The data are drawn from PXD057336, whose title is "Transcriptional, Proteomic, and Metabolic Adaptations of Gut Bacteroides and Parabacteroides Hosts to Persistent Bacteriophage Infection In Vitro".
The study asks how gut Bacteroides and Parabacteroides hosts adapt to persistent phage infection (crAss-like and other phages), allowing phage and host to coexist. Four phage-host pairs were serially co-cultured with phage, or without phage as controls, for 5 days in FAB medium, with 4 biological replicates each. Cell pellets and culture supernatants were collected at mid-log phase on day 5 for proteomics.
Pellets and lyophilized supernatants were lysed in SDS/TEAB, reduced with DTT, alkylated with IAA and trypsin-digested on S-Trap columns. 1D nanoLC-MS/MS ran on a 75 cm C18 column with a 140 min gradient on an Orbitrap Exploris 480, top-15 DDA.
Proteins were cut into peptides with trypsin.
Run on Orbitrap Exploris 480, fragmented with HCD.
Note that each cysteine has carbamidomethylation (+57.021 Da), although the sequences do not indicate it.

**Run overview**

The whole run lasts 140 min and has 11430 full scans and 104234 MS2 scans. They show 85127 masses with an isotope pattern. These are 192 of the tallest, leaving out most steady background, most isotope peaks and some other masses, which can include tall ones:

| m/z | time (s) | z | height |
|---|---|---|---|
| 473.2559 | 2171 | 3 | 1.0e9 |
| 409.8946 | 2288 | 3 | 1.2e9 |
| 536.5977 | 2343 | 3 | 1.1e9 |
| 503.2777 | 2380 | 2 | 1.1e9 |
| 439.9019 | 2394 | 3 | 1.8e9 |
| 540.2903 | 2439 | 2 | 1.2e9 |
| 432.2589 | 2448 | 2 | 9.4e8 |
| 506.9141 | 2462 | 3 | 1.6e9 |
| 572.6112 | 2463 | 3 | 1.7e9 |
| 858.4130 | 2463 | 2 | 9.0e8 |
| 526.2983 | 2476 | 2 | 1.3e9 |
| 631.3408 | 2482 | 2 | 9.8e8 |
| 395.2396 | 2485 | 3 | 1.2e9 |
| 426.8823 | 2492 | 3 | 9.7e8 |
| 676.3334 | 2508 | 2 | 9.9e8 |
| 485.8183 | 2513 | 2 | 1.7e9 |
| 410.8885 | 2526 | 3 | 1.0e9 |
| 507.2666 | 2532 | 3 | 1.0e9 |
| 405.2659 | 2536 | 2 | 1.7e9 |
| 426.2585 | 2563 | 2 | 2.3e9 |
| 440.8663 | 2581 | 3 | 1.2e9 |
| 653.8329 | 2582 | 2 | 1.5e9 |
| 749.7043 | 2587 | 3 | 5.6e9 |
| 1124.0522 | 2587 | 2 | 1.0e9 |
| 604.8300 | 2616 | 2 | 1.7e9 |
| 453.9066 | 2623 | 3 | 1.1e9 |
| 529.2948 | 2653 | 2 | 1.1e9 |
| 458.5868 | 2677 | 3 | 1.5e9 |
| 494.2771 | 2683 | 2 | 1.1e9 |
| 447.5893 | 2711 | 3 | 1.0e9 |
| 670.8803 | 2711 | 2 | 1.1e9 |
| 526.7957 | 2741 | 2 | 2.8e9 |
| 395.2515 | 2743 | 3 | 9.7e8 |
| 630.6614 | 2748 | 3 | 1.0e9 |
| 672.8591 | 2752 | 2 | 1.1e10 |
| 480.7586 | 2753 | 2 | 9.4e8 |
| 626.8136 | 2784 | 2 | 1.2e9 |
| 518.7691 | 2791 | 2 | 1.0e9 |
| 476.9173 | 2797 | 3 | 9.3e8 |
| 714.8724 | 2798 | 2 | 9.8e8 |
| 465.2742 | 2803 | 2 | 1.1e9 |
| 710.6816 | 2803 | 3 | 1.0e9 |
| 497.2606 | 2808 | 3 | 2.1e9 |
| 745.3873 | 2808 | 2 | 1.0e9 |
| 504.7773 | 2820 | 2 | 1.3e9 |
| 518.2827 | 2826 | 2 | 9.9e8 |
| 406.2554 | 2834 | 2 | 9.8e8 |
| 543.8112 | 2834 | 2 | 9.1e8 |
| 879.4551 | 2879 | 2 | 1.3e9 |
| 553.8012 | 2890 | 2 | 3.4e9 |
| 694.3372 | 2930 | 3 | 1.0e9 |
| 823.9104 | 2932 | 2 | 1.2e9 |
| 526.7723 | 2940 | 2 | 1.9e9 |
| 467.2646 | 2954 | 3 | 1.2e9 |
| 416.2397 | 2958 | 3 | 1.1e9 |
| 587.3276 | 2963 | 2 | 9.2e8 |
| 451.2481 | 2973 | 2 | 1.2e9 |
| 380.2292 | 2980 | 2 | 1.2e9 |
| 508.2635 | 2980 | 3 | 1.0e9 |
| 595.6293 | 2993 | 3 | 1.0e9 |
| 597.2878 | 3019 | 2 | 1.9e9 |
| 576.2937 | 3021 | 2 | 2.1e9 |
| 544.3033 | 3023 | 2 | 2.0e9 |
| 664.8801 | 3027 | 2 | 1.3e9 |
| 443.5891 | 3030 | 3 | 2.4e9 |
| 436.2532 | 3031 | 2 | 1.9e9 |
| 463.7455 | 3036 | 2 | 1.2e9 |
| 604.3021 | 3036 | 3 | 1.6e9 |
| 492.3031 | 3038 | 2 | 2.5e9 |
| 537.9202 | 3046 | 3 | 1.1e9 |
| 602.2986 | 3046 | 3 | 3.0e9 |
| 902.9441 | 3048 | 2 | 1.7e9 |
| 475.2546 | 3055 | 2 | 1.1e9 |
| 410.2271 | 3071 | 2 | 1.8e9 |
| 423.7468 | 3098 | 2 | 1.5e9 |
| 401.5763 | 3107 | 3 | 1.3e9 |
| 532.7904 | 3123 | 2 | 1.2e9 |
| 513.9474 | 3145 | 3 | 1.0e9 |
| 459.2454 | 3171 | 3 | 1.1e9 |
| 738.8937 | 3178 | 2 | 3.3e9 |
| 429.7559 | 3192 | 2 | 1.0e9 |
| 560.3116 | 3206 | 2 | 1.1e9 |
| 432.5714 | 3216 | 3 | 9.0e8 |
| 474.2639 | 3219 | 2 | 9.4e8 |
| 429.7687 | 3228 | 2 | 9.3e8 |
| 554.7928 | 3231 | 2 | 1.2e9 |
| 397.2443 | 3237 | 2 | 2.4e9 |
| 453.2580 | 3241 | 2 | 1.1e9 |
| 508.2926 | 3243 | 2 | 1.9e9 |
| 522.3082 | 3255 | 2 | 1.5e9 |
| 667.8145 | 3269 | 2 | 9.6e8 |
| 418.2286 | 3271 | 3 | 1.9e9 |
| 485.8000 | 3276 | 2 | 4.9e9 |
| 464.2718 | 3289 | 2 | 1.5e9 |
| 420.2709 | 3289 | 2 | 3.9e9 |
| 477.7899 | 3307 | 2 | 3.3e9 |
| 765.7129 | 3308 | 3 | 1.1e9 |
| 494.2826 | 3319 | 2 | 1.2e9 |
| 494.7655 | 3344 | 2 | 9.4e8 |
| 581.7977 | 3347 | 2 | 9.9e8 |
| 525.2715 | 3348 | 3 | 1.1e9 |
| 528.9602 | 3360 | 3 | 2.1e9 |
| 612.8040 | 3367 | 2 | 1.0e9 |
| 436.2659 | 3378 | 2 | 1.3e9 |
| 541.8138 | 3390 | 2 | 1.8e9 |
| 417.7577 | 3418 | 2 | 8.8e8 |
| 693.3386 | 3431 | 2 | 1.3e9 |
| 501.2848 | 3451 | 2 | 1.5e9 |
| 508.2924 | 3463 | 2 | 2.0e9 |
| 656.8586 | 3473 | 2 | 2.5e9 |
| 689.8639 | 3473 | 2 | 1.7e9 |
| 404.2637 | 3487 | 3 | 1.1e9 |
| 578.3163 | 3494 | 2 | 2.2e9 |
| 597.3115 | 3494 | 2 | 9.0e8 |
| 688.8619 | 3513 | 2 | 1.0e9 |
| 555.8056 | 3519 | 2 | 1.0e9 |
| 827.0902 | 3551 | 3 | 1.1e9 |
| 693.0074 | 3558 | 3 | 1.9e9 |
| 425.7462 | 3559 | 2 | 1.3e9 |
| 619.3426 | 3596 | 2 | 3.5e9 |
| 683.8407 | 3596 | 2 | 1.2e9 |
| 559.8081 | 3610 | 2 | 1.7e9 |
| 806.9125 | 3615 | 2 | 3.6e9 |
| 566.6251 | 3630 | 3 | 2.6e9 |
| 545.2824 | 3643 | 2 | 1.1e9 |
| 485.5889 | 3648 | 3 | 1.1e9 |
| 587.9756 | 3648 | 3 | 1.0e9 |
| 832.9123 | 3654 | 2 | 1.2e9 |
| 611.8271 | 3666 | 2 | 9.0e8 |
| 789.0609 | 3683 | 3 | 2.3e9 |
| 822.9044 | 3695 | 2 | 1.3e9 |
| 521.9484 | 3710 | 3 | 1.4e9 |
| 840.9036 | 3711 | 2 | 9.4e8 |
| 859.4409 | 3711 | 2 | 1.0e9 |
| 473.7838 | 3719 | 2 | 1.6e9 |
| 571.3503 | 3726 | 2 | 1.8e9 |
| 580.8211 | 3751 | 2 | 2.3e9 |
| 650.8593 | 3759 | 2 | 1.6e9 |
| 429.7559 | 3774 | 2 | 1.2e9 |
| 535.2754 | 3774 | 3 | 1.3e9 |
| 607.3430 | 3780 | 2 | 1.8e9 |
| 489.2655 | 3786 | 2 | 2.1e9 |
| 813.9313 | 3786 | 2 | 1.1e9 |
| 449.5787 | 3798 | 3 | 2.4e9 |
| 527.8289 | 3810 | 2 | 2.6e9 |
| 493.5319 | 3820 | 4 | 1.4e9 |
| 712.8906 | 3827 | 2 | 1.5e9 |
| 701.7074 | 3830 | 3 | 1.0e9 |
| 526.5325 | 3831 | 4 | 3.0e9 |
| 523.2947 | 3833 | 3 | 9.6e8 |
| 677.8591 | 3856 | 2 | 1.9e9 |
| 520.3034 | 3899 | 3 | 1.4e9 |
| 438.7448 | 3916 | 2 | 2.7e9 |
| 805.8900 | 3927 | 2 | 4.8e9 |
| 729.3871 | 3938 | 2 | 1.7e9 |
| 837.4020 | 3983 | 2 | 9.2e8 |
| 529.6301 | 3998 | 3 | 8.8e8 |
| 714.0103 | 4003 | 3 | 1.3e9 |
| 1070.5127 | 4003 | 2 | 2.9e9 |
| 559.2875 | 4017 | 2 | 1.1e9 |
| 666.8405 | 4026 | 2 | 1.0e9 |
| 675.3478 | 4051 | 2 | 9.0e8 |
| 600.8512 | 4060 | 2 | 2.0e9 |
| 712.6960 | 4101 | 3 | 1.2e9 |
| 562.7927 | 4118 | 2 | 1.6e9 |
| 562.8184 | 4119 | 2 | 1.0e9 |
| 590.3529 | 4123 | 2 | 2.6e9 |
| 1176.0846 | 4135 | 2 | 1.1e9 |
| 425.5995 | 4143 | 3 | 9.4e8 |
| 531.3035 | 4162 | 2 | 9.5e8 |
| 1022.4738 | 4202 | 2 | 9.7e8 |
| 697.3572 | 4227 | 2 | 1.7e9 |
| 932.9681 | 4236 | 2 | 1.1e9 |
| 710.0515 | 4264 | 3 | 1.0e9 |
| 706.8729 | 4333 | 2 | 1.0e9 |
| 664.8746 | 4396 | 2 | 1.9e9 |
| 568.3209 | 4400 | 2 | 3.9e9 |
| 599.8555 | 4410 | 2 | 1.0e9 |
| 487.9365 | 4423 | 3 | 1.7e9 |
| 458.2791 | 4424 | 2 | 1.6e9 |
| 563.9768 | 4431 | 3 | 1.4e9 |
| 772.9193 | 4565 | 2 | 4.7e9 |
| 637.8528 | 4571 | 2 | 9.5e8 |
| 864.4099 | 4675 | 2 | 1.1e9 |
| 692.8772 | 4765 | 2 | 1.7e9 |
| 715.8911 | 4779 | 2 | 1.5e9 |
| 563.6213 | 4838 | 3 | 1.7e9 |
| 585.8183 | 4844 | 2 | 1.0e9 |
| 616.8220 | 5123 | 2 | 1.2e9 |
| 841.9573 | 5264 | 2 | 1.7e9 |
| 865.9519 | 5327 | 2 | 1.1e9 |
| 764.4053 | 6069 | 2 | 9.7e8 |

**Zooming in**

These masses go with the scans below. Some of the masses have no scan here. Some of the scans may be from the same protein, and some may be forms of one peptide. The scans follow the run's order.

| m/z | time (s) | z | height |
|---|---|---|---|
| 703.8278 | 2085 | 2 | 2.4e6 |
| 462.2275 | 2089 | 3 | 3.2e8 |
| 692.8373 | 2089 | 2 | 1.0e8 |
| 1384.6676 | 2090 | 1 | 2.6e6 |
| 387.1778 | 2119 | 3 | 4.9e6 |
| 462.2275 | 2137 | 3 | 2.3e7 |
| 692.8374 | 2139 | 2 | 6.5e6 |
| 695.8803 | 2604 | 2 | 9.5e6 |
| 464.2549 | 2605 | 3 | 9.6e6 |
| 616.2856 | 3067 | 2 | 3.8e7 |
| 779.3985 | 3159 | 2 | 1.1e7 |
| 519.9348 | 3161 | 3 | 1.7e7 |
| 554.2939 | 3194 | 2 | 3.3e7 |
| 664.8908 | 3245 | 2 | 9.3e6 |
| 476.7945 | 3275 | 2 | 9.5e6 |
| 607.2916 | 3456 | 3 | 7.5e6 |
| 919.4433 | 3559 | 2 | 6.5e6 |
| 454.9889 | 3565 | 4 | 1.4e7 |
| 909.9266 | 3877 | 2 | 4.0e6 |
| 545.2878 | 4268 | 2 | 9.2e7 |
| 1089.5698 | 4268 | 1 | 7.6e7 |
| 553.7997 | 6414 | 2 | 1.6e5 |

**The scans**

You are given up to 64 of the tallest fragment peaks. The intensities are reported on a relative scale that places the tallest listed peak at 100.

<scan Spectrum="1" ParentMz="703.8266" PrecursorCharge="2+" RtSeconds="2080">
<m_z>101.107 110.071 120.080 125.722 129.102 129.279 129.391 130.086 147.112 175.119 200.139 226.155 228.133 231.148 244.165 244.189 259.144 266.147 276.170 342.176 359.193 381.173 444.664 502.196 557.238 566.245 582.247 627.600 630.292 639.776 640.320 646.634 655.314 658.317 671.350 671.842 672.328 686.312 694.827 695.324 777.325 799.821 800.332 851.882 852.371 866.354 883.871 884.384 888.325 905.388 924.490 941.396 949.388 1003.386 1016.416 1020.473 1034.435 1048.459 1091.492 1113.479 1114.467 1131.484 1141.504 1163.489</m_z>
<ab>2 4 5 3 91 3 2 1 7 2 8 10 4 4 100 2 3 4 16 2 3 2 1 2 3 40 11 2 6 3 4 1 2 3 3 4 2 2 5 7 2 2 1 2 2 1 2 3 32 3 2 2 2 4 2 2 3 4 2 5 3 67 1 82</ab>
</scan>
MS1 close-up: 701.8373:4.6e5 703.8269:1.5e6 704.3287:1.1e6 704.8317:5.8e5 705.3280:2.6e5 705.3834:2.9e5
Leading candidate: unidentified

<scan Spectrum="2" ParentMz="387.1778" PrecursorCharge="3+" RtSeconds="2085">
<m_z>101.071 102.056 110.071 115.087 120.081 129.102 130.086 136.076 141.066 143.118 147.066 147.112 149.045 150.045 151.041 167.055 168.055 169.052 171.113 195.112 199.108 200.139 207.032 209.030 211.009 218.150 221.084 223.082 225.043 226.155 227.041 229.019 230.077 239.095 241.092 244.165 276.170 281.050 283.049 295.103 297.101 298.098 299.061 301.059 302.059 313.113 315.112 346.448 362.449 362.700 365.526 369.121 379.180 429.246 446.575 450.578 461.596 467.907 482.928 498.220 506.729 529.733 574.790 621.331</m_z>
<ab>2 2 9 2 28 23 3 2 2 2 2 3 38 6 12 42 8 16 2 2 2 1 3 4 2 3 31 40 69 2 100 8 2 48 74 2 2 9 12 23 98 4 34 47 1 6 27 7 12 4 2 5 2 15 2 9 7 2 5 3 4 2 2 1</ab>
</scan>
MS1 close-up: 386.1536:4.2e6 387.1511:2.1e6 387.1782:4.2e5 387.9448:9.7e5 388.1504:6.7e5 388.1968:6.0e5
Leading candidate: no peptide assigned

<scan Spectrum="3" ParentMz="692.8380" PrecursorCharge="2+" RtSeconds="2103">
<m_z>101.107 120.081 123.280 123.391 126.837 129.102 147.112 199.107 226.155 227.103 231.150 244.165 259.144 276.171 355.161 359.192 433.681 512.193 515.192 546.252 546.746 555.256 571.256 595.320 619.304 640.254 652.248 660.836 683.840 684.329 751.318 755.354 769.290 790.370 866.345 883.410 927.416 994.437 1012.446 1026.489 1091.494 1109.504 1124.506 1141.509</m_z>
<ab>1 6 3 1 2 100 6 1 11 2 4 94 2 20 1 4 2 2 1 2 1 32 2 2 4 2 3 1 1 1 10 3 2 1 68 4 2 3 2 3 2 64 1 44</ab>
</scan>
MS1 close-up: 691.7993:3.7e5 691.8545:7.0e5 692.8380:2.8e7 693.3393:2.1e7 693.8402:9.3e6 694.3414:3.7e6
Leading candidate: FKPEQCHVDPK (99%)
Protein: fructose-bisphosphate aldolase (DW712_15390, A0A139KYC6, Bacteroides intestinalis)
Peak assignments: y1-H2O 129.102, y2 244.165, y9 1109.504, b9 1141.509, y9²⁺ 555.256, b2 276.171, y2-H2O 226.155, int(PEQCHV) 751.318, y1 147.112, immonium F 120.081, y10²⁺ 619.304, y7 883.410, y3 359.192, y8-H2O 994.437, y6 755.354, b8 1026.489, int(PEQCH) 652.248, y8 1012.446, int(PE) 227.103, b2-NH3 259.144, b9²⁺ 571.256, y9-H2O 1091.494, y5 595.320, int(CHVD) 512.193, b7 927.416, y9-H2O²⁺ 546.252, immonium K 101.107, int(PEQC) 515.192, precursor-NH3²⁺ 684.329, int(PE-CO) 199.107, int(PEQ) 355.161, y9-NH3²⁺ 546.746

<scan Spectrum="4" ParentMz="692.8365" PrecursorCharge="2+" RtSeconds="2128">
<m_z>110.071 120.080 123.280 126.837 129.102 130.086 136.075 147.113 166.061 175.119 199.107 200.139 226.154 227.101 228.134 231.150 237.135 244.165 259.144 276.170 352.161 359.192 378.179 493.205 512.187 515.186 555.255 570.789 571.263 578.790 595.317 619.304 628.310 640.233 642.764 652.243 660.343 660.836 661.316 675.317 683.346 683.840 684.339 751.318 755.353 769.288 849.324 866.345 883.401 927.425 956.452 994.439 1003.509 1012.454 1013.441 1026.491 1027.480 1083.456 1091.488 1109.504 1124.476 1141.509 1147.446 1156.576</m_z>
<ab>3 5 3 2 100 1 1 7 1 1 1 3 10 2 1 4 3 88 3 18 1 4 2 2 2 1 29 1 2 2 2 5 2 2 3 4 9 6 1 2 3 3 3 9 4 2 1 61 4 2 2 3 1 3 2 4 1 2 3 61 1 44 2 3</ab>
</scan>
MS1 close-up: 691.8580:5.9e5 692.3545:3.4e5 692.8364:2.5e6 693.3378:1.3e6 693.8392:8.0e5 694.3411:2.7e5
Same precursor as scan 3 and at about the same time. The peaks in common include that scan's y3, y5, y6, y7, y8, y9, y9²⁺ and y10²⁺.
Leading candidate: FKPEQCHVDPK (99%)
Protein: fructose-bisphosphate aldolase (DW712_15390, A0A139KYC6, Bacteroides intestinalis)
Peak assignments: y1-H2O 129.102, y2 244.165, y9 1109.504, b9 1141.509, y9²⁺ 555.255, b2 276.170, y2-H2O 226.154, int(PEQCHV) 751.318, y1 147.113, immonium F 120.080, y10²⁺ 619.304, y7 883.401, y6 755.353, b8 1026.491, y3 359.192, precursor-H2O²⁺ isotope 684.339, precursor-H2O²⁺ 683.840, y8 1012.454, y9-H2O 1091.488, immonium H 110.071, y8-H2O 994.439, int(HV) 237.135, b2-NH3 259.144, int(PE) 227.101, y5 595.317, b9²⁺ 571.263, y6²⁺ 378.179, b7 927.425, b9-NH3 1124.476, y1-NH3 130.086, int(HVD) 352.161, int(PE-CO) 199.107

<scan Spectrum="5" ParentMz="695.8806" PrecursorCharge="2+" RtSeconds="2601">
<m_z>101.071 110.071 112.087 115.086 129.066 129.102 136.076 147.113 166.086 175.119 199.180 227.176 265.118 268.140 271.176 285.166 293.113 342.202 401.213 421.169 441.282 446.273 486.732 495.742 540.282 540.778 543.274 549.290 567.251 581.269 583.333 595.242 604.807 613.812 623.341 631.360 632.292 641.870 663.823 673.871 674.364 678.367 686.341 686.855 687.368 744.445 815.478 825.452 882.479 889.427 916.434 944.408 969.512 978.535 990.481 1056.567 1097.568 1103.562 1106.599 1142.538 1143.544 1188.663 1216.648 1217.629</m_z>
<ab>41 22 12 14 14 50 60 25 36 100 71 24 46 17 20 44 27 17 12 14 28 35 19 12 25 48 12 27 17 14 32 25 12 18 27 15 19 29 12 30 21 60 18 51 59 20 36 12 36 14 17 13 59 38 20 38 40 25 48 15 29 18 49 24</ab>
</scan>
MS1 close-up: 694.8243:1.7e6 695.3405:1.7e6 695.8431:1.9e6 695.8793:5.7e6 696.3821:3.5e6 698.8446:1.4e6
Leading candidate: GARQYANQTLLR (99%)
Protein: fructose-bisphosphate aldolase (DW712_15390, A0A139KYC6, Bacteroides intestinalis)
Peak assignments: y1 175.119, immonium Y 136.076, precursor-NH3²⁺ 687.368, b11 1216.648, y9 1106.599, b3 285.166, a2 101.071, y8 978.535, y7 815.478, y10-NH3²⁺ 623.341, b10 1103.562, y2-NH3 271.176, y6 744.445, b9 990.481, b9-H2O²⁺ 486.732, b3-NH3 268.140, b2 129.066, b8 889.427, immonium R-NH3 112.087, b9²⁺ 495.742, b10-H2O²⁺ 543.274

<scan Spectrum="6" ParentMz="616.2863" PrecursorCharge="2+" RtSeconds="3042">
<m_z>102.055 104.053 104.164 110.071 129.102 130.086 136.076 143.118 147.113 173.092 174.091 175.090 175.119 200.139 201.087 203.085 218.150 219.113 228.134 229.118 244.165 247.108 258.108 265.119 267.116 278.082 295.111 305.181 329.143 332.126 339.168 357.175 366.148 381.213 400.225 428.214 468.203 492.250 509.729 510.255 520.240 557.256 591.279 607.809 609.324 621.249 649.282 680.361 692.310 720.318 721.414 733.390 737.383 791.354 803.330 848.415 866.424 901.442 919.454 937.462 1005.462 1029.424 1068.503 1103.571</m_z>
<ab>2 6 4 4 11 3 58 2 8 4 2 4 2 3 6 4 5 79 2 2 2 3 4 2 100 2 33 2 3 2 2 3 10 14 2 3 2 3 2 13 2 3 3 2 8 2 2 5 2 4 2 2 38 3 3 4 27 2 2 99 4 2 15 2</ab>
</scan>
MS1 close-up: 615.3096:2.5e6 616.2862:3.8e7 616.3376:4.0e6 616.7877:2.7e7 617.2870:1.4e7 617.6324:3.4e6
Leading candidate: YMAEGAVEYAK (99%)
Protein: fructose-bisphosphate aldolase (DW712_15390, A0A139KYC6, Bacteroides intestinalis)
Peak assignments: a2 267.116, y9 937.462, immonium Y 136.076, y7 737.383, b2 295.111, y8 866.424, y10 1068.503, y3 381.213, y4 510.255, y1-H2O 129.102, b3 366.148, y1 147.113, y5 609.324, int(AE) 201.087, immonium M 104.053, y6 680.361, y2 218.150, y8-H2O 848.415, int(MA-CO) 175.090, int(MA) 203.085, int(AE-CO) 173.092, int(AEG) 258.108, int(EGAV) 357.175, y4-H2O 492.250, int(AEGA) 329.143, y1-NH3 130.086, y2-H2O 200.139, int(GAV) 228.134, int(MAE) 332.126, y9-H2O 919.454, immonium E 102.055, int(VE) 229.118

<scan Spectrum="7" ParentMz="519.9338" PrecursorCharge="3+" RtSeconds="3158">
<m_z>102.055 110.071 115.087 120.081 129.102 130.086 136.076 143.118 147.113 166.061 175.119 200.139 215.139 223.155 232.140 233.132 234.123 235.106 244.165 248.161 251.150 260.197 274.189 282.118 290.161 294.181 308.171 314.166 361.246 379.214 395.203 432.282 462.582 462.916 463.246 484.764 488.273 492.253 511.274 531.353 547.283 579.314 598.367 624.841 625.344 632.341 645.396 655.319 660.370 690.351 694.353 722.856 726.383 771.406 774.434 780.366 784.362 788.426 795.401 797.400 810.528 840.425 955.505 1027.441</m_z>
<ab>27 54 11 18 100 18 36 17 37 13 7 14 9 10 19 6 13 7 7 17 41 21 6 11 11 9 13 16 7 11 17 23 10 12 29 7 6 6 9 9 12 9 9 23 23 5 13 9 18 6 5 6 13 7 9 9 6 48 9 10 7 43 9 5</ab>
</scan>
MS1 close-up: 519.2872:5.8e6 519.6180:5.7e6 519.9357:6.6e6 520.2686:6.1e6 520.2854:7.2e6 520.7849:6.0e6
Leading candidate: GSHLPYEENVALTK (99%)
Protein: fructose-bisphosphate aldolase (DW712_15390, A0A139KYC6, Bacteroides intestinalis)
Peak assignments: y1-H2O 129.102, immonium H 110.071, y1 147.113, immonium Y 136.076, immonium E 102.055, y4 432.282, y1-NH3 130.086, y2 248.161, b4 395.203, y6 645.396, b3 282.118, b6 655.319, y7 774.434, y5 531.353, y3 361.246, b5 492.253, b7 784.362, b9 1027.441

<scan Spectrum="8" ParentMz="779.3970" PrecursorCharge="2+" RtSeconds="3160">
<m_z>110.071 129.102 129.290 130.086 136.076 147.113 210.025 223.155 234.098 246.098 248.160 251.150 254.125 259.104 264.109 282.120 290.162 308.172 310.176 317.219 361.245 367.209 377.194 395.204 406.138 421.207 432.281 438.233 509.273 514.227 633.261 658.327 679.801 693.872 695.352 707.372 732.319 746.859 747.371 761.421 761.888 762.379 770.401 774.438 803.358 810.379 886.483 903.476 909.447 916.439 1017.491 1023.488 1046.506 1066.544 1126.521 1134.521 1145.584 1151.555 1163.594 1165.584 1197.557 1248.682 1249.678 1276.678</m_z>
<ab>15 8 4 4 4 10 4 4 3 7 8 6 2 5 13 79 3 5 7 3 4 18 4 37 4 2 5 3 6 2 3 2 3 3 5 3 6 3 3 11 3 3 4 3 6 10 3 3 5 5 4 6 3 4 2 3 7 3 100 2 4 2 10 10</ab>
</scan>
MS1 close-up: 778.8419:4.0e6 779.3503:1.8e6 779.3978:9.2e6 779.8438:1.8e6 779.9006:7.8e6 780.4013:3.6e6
Same neutral mass as scan 7, in a different charge state and at about the same time. Recurring here: scan 7's b3, b4, y1, y2, y3, y4 and y7.
Leading candidate: GSHLPYEENVALTK (99%)
Protein: fructose-bisphosphate aldolase (DW712_15390, A0A139KYC6, Bacteroides intestinalis)
Peak assignments: y10 1163.594, b3 282.120, b4 395.204, a4 367.209, immonium H 110.071, b3-H2O 264.109, y11 1276.678, y1 147.113, y2 248.160, y1-H2O 129.102, y10-H2O 1145.584, int(HL) 251.150, int(PYEENV) 732.319, y4 432.281, precursor-H2O²⁺ 770.401, y3 361.245, b11 1197.557, int(HL-CO) 223.155, y1-NH3 130.086, b4-H2O 377.194, y9 1066.544, immonium Y 136.076, y8 903.476, y7 774.438, y12²⁺ 707.372, b9²⁺ 514.227, b10 1126.521, a3 254.125

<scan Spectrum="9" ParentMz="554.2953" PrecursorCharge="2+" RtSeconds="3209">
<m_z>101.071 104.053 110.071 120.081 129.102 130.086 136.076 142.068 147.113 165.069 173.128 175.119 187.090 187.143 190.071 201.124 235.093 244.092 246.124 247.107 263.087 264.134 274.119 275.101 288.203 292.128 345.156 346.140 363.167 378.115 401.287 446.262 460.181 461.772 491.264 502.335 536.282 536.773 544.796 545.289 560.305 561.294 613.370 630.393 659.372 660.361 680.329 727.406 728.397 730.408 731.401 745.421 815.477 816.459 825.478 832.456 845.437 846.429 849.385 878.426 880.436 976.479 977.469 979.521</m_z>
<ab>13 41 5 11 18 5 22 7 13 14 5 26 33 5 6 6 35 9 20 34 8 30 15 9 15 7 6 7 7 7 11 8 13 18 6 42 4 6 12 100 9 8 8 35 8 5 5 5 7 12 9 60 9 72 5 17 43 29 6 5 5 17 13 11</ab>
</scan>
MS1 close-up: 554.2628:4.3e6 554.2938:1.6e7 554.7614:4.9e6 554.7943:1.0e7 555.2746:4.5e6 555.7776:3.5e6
Leading candidate: QYAN[Deamidated]QTLLR (99%)
Protein: fructose-bisphosphate aldolase (DW712_15390, A0A139KYC6, Bacteroides intestinalis)
Peak assignments: precursor-H2O²⁺ 545.289, y7 816.459, y6 745.421, y4 502.335, y5 630.393, a2 264.134, y1 175.119, immonium Y 136.076, b2-H2O 274.119, y2 288.203, a1 101.071, b4-H2O 460.181, y3 401.287, y8 979.521, int(N[Deamidated]Q) 244.092, b2-NH3 275.101, y5-NH3 613.370, b2 292.128, y6-NH3 728.397, b3-NH3 346.140, b3 363.167, b3-H2O 345.156, y6-H2O 727.406

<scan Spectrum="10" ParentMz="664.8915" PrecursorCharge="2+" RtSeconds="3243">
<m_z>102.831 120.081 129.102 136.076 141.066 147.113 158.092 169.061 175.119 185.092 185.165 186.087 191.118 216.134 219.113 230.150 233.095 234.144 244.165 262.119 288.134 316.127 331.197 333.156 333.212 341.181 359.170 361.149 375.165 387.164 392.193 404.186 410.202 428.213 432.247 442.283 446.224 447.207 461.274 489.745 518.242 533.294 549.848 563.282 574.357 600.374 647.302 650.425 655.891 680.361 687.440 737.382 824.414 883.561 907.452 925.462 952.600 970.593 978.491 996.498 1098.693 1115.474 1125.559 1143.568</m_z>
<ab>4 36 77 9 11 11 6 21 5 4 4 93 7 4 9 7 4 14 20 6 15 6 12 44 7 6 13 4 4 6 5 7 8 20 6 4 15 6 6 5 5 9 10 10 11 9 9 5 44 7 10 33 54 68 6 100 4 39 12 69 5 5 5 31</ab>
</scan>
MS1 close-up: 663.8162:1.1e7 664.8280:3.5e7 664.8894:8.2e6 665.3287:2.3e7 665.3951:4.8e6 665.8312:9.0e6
Leading candidate: ETKSPVILQVSK (99%)
Protein: fructose-bisphosphate aldolase (DW712_15390, A0A139KYC6, Bacteroides intestinalis)
Peak assignments: y1-H2O 129.102, y8 883.561, precursor-H2O²⁺ 655.891, y9 970.593, b4-H2O 428.213, b4 446.224, y2 234.144, a3 331.197, y5 574.357, y1 147.113, y10²⁺ 549.848, y6 687.440, y11²⁺ 600.374, y3 333.212, y4 461.274, b3-H2O 341.181, y10 1098.693, int(PVILQV) 650.425, y2-H2O 216.134, y8²⁺ 442.283

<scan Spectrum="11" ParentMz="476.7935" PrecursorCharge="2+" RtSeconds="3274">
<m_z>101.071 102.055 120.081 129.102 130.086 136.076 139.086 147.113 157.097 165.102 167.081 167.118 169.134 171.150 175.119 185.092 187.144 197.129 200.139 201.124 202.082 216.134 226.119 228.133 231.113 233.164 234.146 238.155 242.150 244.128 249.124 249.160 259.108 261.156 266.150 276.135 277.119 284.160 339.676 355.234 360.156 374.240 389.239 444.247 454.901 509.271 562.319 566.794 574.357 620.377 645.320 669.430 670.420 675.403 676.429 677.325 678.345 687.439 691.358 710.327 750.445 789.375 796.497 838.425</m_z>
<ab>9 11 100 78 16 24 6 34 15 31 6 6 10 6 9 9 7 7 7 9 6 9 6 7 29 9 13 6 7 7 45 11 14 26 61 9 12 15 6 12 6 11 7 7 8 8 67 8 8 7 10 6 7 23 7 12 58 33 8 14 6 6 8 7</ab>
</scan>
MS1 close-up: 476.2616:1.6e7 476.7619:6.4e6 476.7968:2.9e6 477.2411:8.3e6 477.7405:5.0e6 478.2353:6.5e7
Against scan 10, this peptide measures about 376.20 Da lighter. Recurring here: that scan's y1, y2, y5 and y6.
Leading candidate: S[Dehydrated]PVILQVSK (80%)
Protein: fructose-bisphosphate aldolase (DW712_15390, A0A139KYC6, Bacteroides intestinalis), if the peptide is right
Peak assignments: y1-H2O 129.102, b3 266.150, y1 147.113, y6 687.439, y1-NH3 130.086, y2 234.146, int(ILQ) 355.234, y2-H2O 216.134, immonium Q 101.071, y5 574.357, y4-NH3 444.247, b6 620.377, y6-NH3 670.420, a3 238.155, y6-H2O 669.430, a2 139.086, b2 167.081

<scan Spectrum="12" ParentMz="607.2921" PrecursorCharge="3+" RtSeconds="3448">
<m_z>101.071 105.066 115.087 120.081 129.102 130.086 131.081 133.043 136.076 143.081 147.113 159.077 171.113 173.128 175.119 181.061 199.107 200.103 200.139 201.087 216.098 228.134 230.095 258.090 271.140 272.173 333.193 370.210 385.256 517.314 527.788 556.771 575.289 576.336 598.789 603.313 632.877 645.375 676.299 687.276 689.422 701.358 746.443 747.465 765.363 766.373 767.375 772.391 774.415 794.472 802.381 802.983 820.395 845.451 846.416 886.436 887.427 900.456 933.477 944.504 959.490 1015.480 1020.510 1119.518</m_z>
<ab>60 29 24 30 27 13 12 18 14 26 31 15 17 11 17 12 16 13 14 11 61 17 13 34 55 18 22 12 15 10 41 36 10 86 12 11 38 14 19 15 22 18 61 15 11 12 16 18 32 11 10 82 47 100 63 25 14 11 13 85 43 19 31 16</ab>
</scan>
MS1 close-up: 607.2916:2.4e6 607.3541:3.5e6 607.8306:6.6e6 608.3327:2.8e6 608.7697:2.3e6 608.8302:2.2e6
Leading candidate: TGCD[Dehydrated]SLAISIGTSHGAYK (25%); else TGCDS[Dehydrated]LAISIGTSHGAYK (10%)
Protein: fructose-bisphosphate aldolase (DW712_15390, A0A139KYC6, Bacteroides intestinalis), if the peptide is right
Peak assignments (first sequence): y8 820.395, y10 1020.510, y1 147.113, y1-H2O 129.102, immonium C(cam) 133.043, b7 687.276, b2 159.077, immonium Y 136.076, y9 933.477, y1-NH3 130.086, a2 131.081, y8-H2O 802.381, y5 575.289

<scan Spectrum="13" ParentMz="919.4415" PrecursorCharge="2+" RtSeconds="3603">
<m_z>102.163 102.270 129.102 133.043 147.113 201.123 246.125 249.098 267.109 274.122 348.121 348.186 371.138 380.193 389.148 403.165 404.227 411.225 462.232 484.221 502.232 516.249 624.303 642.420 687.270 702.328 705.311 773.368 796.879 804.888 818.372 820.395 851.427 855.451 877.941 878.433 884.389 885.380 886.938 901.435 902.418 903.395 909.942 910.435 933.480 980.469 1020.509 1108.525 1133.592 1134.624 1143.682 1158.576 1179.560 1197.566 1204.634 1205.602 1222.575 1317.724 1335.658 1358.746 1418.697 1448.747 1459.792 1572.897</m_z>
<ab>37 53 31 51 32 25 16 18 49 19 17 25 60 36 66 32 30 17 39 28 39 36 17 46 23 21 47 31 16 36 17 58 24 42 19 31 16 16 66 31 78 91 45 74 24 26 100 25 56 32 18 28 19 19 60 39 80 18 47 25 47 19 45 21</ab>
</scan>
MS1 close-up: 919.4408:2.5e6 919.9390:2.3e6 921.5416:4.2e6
Leading candidate: TGCDSLAISIGTSHGAYK (90%)
Protein: fructose-bisphosphate aldolase (DW712_15390, A0A139KYC6, Bacteroides intestinalis)
Peak assignments: y10 1020.509, precursor-H2O²⁺ 910.435, y12 1204.634, y8 820.395, y11 1133.592, immonium C(cam) 133.043, y1 147.113, y1-H2O 129.102, y9 933.480, y13 1317.724, b8 818.372
Probably co-isolated: EVCLLNQENIM[Oxidation]DSKK [z=2] - b3 389.148, b4 502.232, y5 624.303, y7 851.427, y8 980.469, y9 1108.525, y10 1222.575, y11 1335.658, y12 1448.747

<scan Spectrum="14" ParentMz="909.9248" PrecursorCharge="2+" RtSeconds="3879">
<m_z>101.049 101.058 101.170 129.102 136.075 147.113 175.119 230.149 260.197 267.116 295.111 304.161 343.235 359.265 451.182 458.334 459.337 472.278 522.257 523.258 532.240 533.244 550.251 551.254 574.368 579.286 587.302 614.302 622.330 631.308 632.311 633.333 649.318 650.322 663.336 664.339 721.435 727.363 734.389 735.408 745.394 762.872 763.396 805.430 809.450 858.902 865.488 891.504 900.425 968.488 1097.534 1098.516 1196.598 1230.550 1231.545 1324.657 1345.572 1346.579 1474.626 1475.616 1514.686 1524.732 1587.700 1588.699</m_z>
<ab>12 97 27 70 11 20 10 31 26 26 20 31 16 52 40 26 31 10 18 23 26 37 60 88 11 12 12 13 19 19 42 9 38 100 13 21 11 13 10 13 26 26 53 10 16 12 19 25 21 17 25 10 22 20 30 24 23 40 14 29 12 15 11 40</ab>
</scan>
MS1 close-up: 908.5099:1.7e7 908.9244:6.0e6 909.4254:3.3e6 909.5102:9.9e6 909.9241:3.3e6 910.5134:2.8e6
Relative to scan 6, this peptide measures about 587.28 Da heavier. Shared peaks include that scan's b2 and y1. Moved by the same mass: that scan's y2 to 805.430 (y7 here), y3 to 968.488 (y8 here), y4 to 1097.534 (y9 here), y5 to 1196.598 (y10 here), y7 to 1324.657 (y12 here).
Leading candidate: YMAEGAVEYAKELGCK (90%)
Protein: fructose-bisphosphate aldolase (DW712_15390, A0A139KYC6, Bacteroides intestinalis)
Peak assignments: y1-H2O 129.102, a2 267.116, y14²⁺ 762.872, y9 1097.534, y12 1324.657, y10 1196.598, b2 295.111, y1 147.113, y8 968.488, y14 1524.732, immonium Y 136.075, y7 805.430, y6 734.389

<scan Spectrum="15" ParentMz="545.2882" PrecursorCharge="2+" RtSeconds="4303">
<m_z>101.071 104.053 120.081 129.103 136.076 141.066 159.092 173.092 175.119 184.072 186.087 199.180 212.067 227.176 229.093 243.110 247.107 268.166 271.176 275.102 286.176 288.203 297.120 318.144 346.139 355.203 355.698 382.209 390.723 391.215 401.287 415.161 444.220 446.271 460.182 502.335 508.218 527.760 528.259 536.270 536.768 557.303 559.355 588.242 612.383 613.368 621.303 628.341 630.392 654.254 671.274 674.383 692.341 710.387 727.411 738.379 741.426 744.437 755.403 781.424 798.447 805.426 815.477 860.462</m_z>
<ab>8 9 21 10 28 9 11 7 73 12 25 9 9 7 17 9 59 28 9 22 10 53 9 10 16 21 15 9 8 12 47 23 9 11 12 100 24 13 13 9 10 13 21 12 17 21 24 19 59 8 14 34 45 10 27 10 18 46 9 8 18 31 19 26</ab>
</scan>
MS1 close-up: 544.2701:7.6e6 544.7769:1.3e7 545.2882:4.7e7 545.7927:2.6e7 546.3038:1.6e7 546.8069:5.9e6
Against scan 9, this peptide measures about 18.01 Da lighter. Recurring here: that scan's y1, y2, y3, y4 and y5.
Leading candidate: [Gln->pyro-Glu]-QYANQTLLR (99%)
Protein: fructose-bisphosphate aldolase (DW712_15390, A0A139KYC6, Bacteroides intestinalis)
Peak assignments: y4 502.335, y1 175.119, a2 247.107, y5 630.392, y2 288.203, y3 401.287, y6 744.437, immonium Y 136.076, y6-NH3 727.411, int(AN) 186.087, b2 275.102, y5-NH3 613.368, y7 815.477, y7-NH3 798.447, y5-H2O 612.383, b3 346.139, b6-H2O 671.274, b5 588.242, b4 460.182, a3 318.144, int(NQ) 243.110, int(LL-CO) 199.180, y2-NH3 271.176, immonium Q 101.071, int(LL) 227.176

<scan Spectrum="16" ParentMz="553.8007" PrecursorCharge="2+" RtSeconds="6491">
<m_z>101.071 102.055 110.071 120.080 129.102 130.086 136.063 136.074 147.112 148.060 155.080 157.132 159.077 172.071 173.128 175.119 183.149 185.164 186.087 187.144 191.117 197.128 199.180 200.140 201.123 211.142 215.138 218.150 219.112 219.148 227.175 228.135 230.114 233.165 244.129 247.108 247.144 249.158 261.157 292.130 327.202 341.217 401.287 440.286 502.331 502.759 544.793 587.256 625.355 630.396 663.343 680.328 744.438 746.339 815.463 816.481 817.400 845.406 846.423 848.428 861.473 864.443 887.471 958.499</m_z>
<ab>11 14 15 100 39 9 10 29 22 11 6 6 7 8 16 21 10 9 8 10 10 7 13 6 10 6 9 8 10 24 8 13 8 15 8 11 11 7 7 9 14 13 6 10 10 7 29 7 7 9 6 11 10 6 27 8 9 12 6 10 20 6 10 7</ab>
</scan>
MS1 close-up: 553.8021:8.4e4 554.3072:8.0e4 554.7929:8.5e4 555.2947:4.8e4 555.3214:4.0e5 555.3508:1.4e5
Against scan 9, the neutral mass is about 0.99 Da lighter. The peaks in common include scan 9's b2, y1, y3, y4 and y5. Shifted by that mass: that scan's y6 to 744.438, y7 to 815.463.
Leading candidate: QYANQTLLR (99%)
Protein: fructose-bisphosphate aldolase (DW712_15390, A0A139KYC6, Bacteroides intestinalis)
Peak assignments: immonium Y 136.074, precursor-H2O²⁺ 544.793, y7 815.463, y1 175.119, a1 101.071, y4 502.331, y6 744.438, y5 630.396, b2 292.130, b5-H2O 587.256, y3 401.287

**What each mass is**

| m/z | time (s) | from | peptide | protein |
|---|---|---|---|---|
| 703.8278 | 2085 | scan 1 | not assigned | - |
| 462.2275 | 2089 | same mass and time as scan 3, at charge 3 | FKPEQCHVDPK | fructose-bisphosphate aldolase (A0A139KYC6) |
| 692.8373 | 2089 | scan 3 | FKPEQCHVDPK | fructose-bisphosphate aldolase (A0A139KYC6) |
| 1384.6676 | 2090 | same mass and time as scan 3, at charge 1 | FKPEQCHVDPK | fructose-bisphosphate aldolase (A0A139KYC6) |
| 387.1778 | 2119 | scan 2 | not assigned | - |
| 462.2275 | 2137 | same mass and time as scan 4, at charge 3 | FKPEQCHVDPK | fructose-bisphosphate aldolase (A0A139KYC6) |
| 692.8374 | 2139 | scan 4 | FKPEQCHVDPK | fructose-bisphosphate aldolase (A0A139KYC6) |
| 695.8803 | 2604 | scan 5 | GARQYANQTLLR | fructose-bisphosphate aldolase (A0A139KYC6) |
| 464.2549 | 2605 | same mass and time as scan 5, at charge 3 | GARQYANQTLLR | fructose-bisphosphate aldolase (A0A139KYC6) |
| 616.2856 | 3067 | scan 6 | YMAEGAVEYAK | fructose-bisphosphate aldolase (A0A139KYC6) |
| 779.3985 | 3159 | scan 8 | GSHLPYEENVALTK | fructose-bisphosphate aldolase (A0A139KYC6) |
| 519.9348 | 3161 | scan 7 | GSHLPYEENVALTK | fructose-bisphosphate aldolase (A0A139KYC6) |
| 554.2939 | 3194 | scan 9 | QYAN[Deamidated]QTLLR | fructose-bisphosphate aldolase (A0A139KYC6) |
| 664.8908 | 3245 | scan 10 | ETKSPVILQVSK | fructose-bisphosphate aldolase (A0A139KYC6) |
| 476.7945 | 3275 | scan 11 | S[Dehydrated]PVILQVSK (uncertain) | fructose-bisphosphate aldolase (A0A139KYC6), if the peptide is right |
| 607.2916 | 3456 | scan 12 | TGCD[Dehydrated]SLAISIGTSHGAYK (only a guess) | fructose-bisphosphate aldolase (A0A139KYC6), if the peptide is right |
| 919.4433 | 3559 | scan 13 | TGCDSLAISIGTSHGAYK | fructose-bisphosphate aldolase (A0A139KYC6) |
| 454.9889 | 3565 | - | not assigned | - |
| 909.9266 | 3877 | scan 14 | YMAEGAVEYAKELGCK | fructose-bisphosphate aldolase (A0A139KYC6) |
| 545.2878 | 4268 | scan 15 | [Gln->pyro-Glu]-QYANQTLLR | fructose-bisphosphate aldolase (A0A139KYC6) |
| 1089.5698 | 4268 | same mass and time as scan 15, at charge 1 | [Gln->pyro-Glu]-QYANQTLLR | fructose-bisphosphate aldolase (A0A139KYC6) |
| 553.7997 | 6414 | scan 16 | QYANQTLLR | fructose-bisphosphate aldolase (A0A139KYC6) |

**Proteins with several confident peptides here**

- Scans 3, 4, 5, 6, 7, 8, 9, 10, 13, 14, 15 and 16: 8 peptides of fructose-bisphosphate aldolase (DW712_15390, A0A139KYC6, Bacteroides intestinalis). These scans cover residues 46-85, 117-130 and 177-205 of its 334 residues. Scans 11 and 12 may belong here too.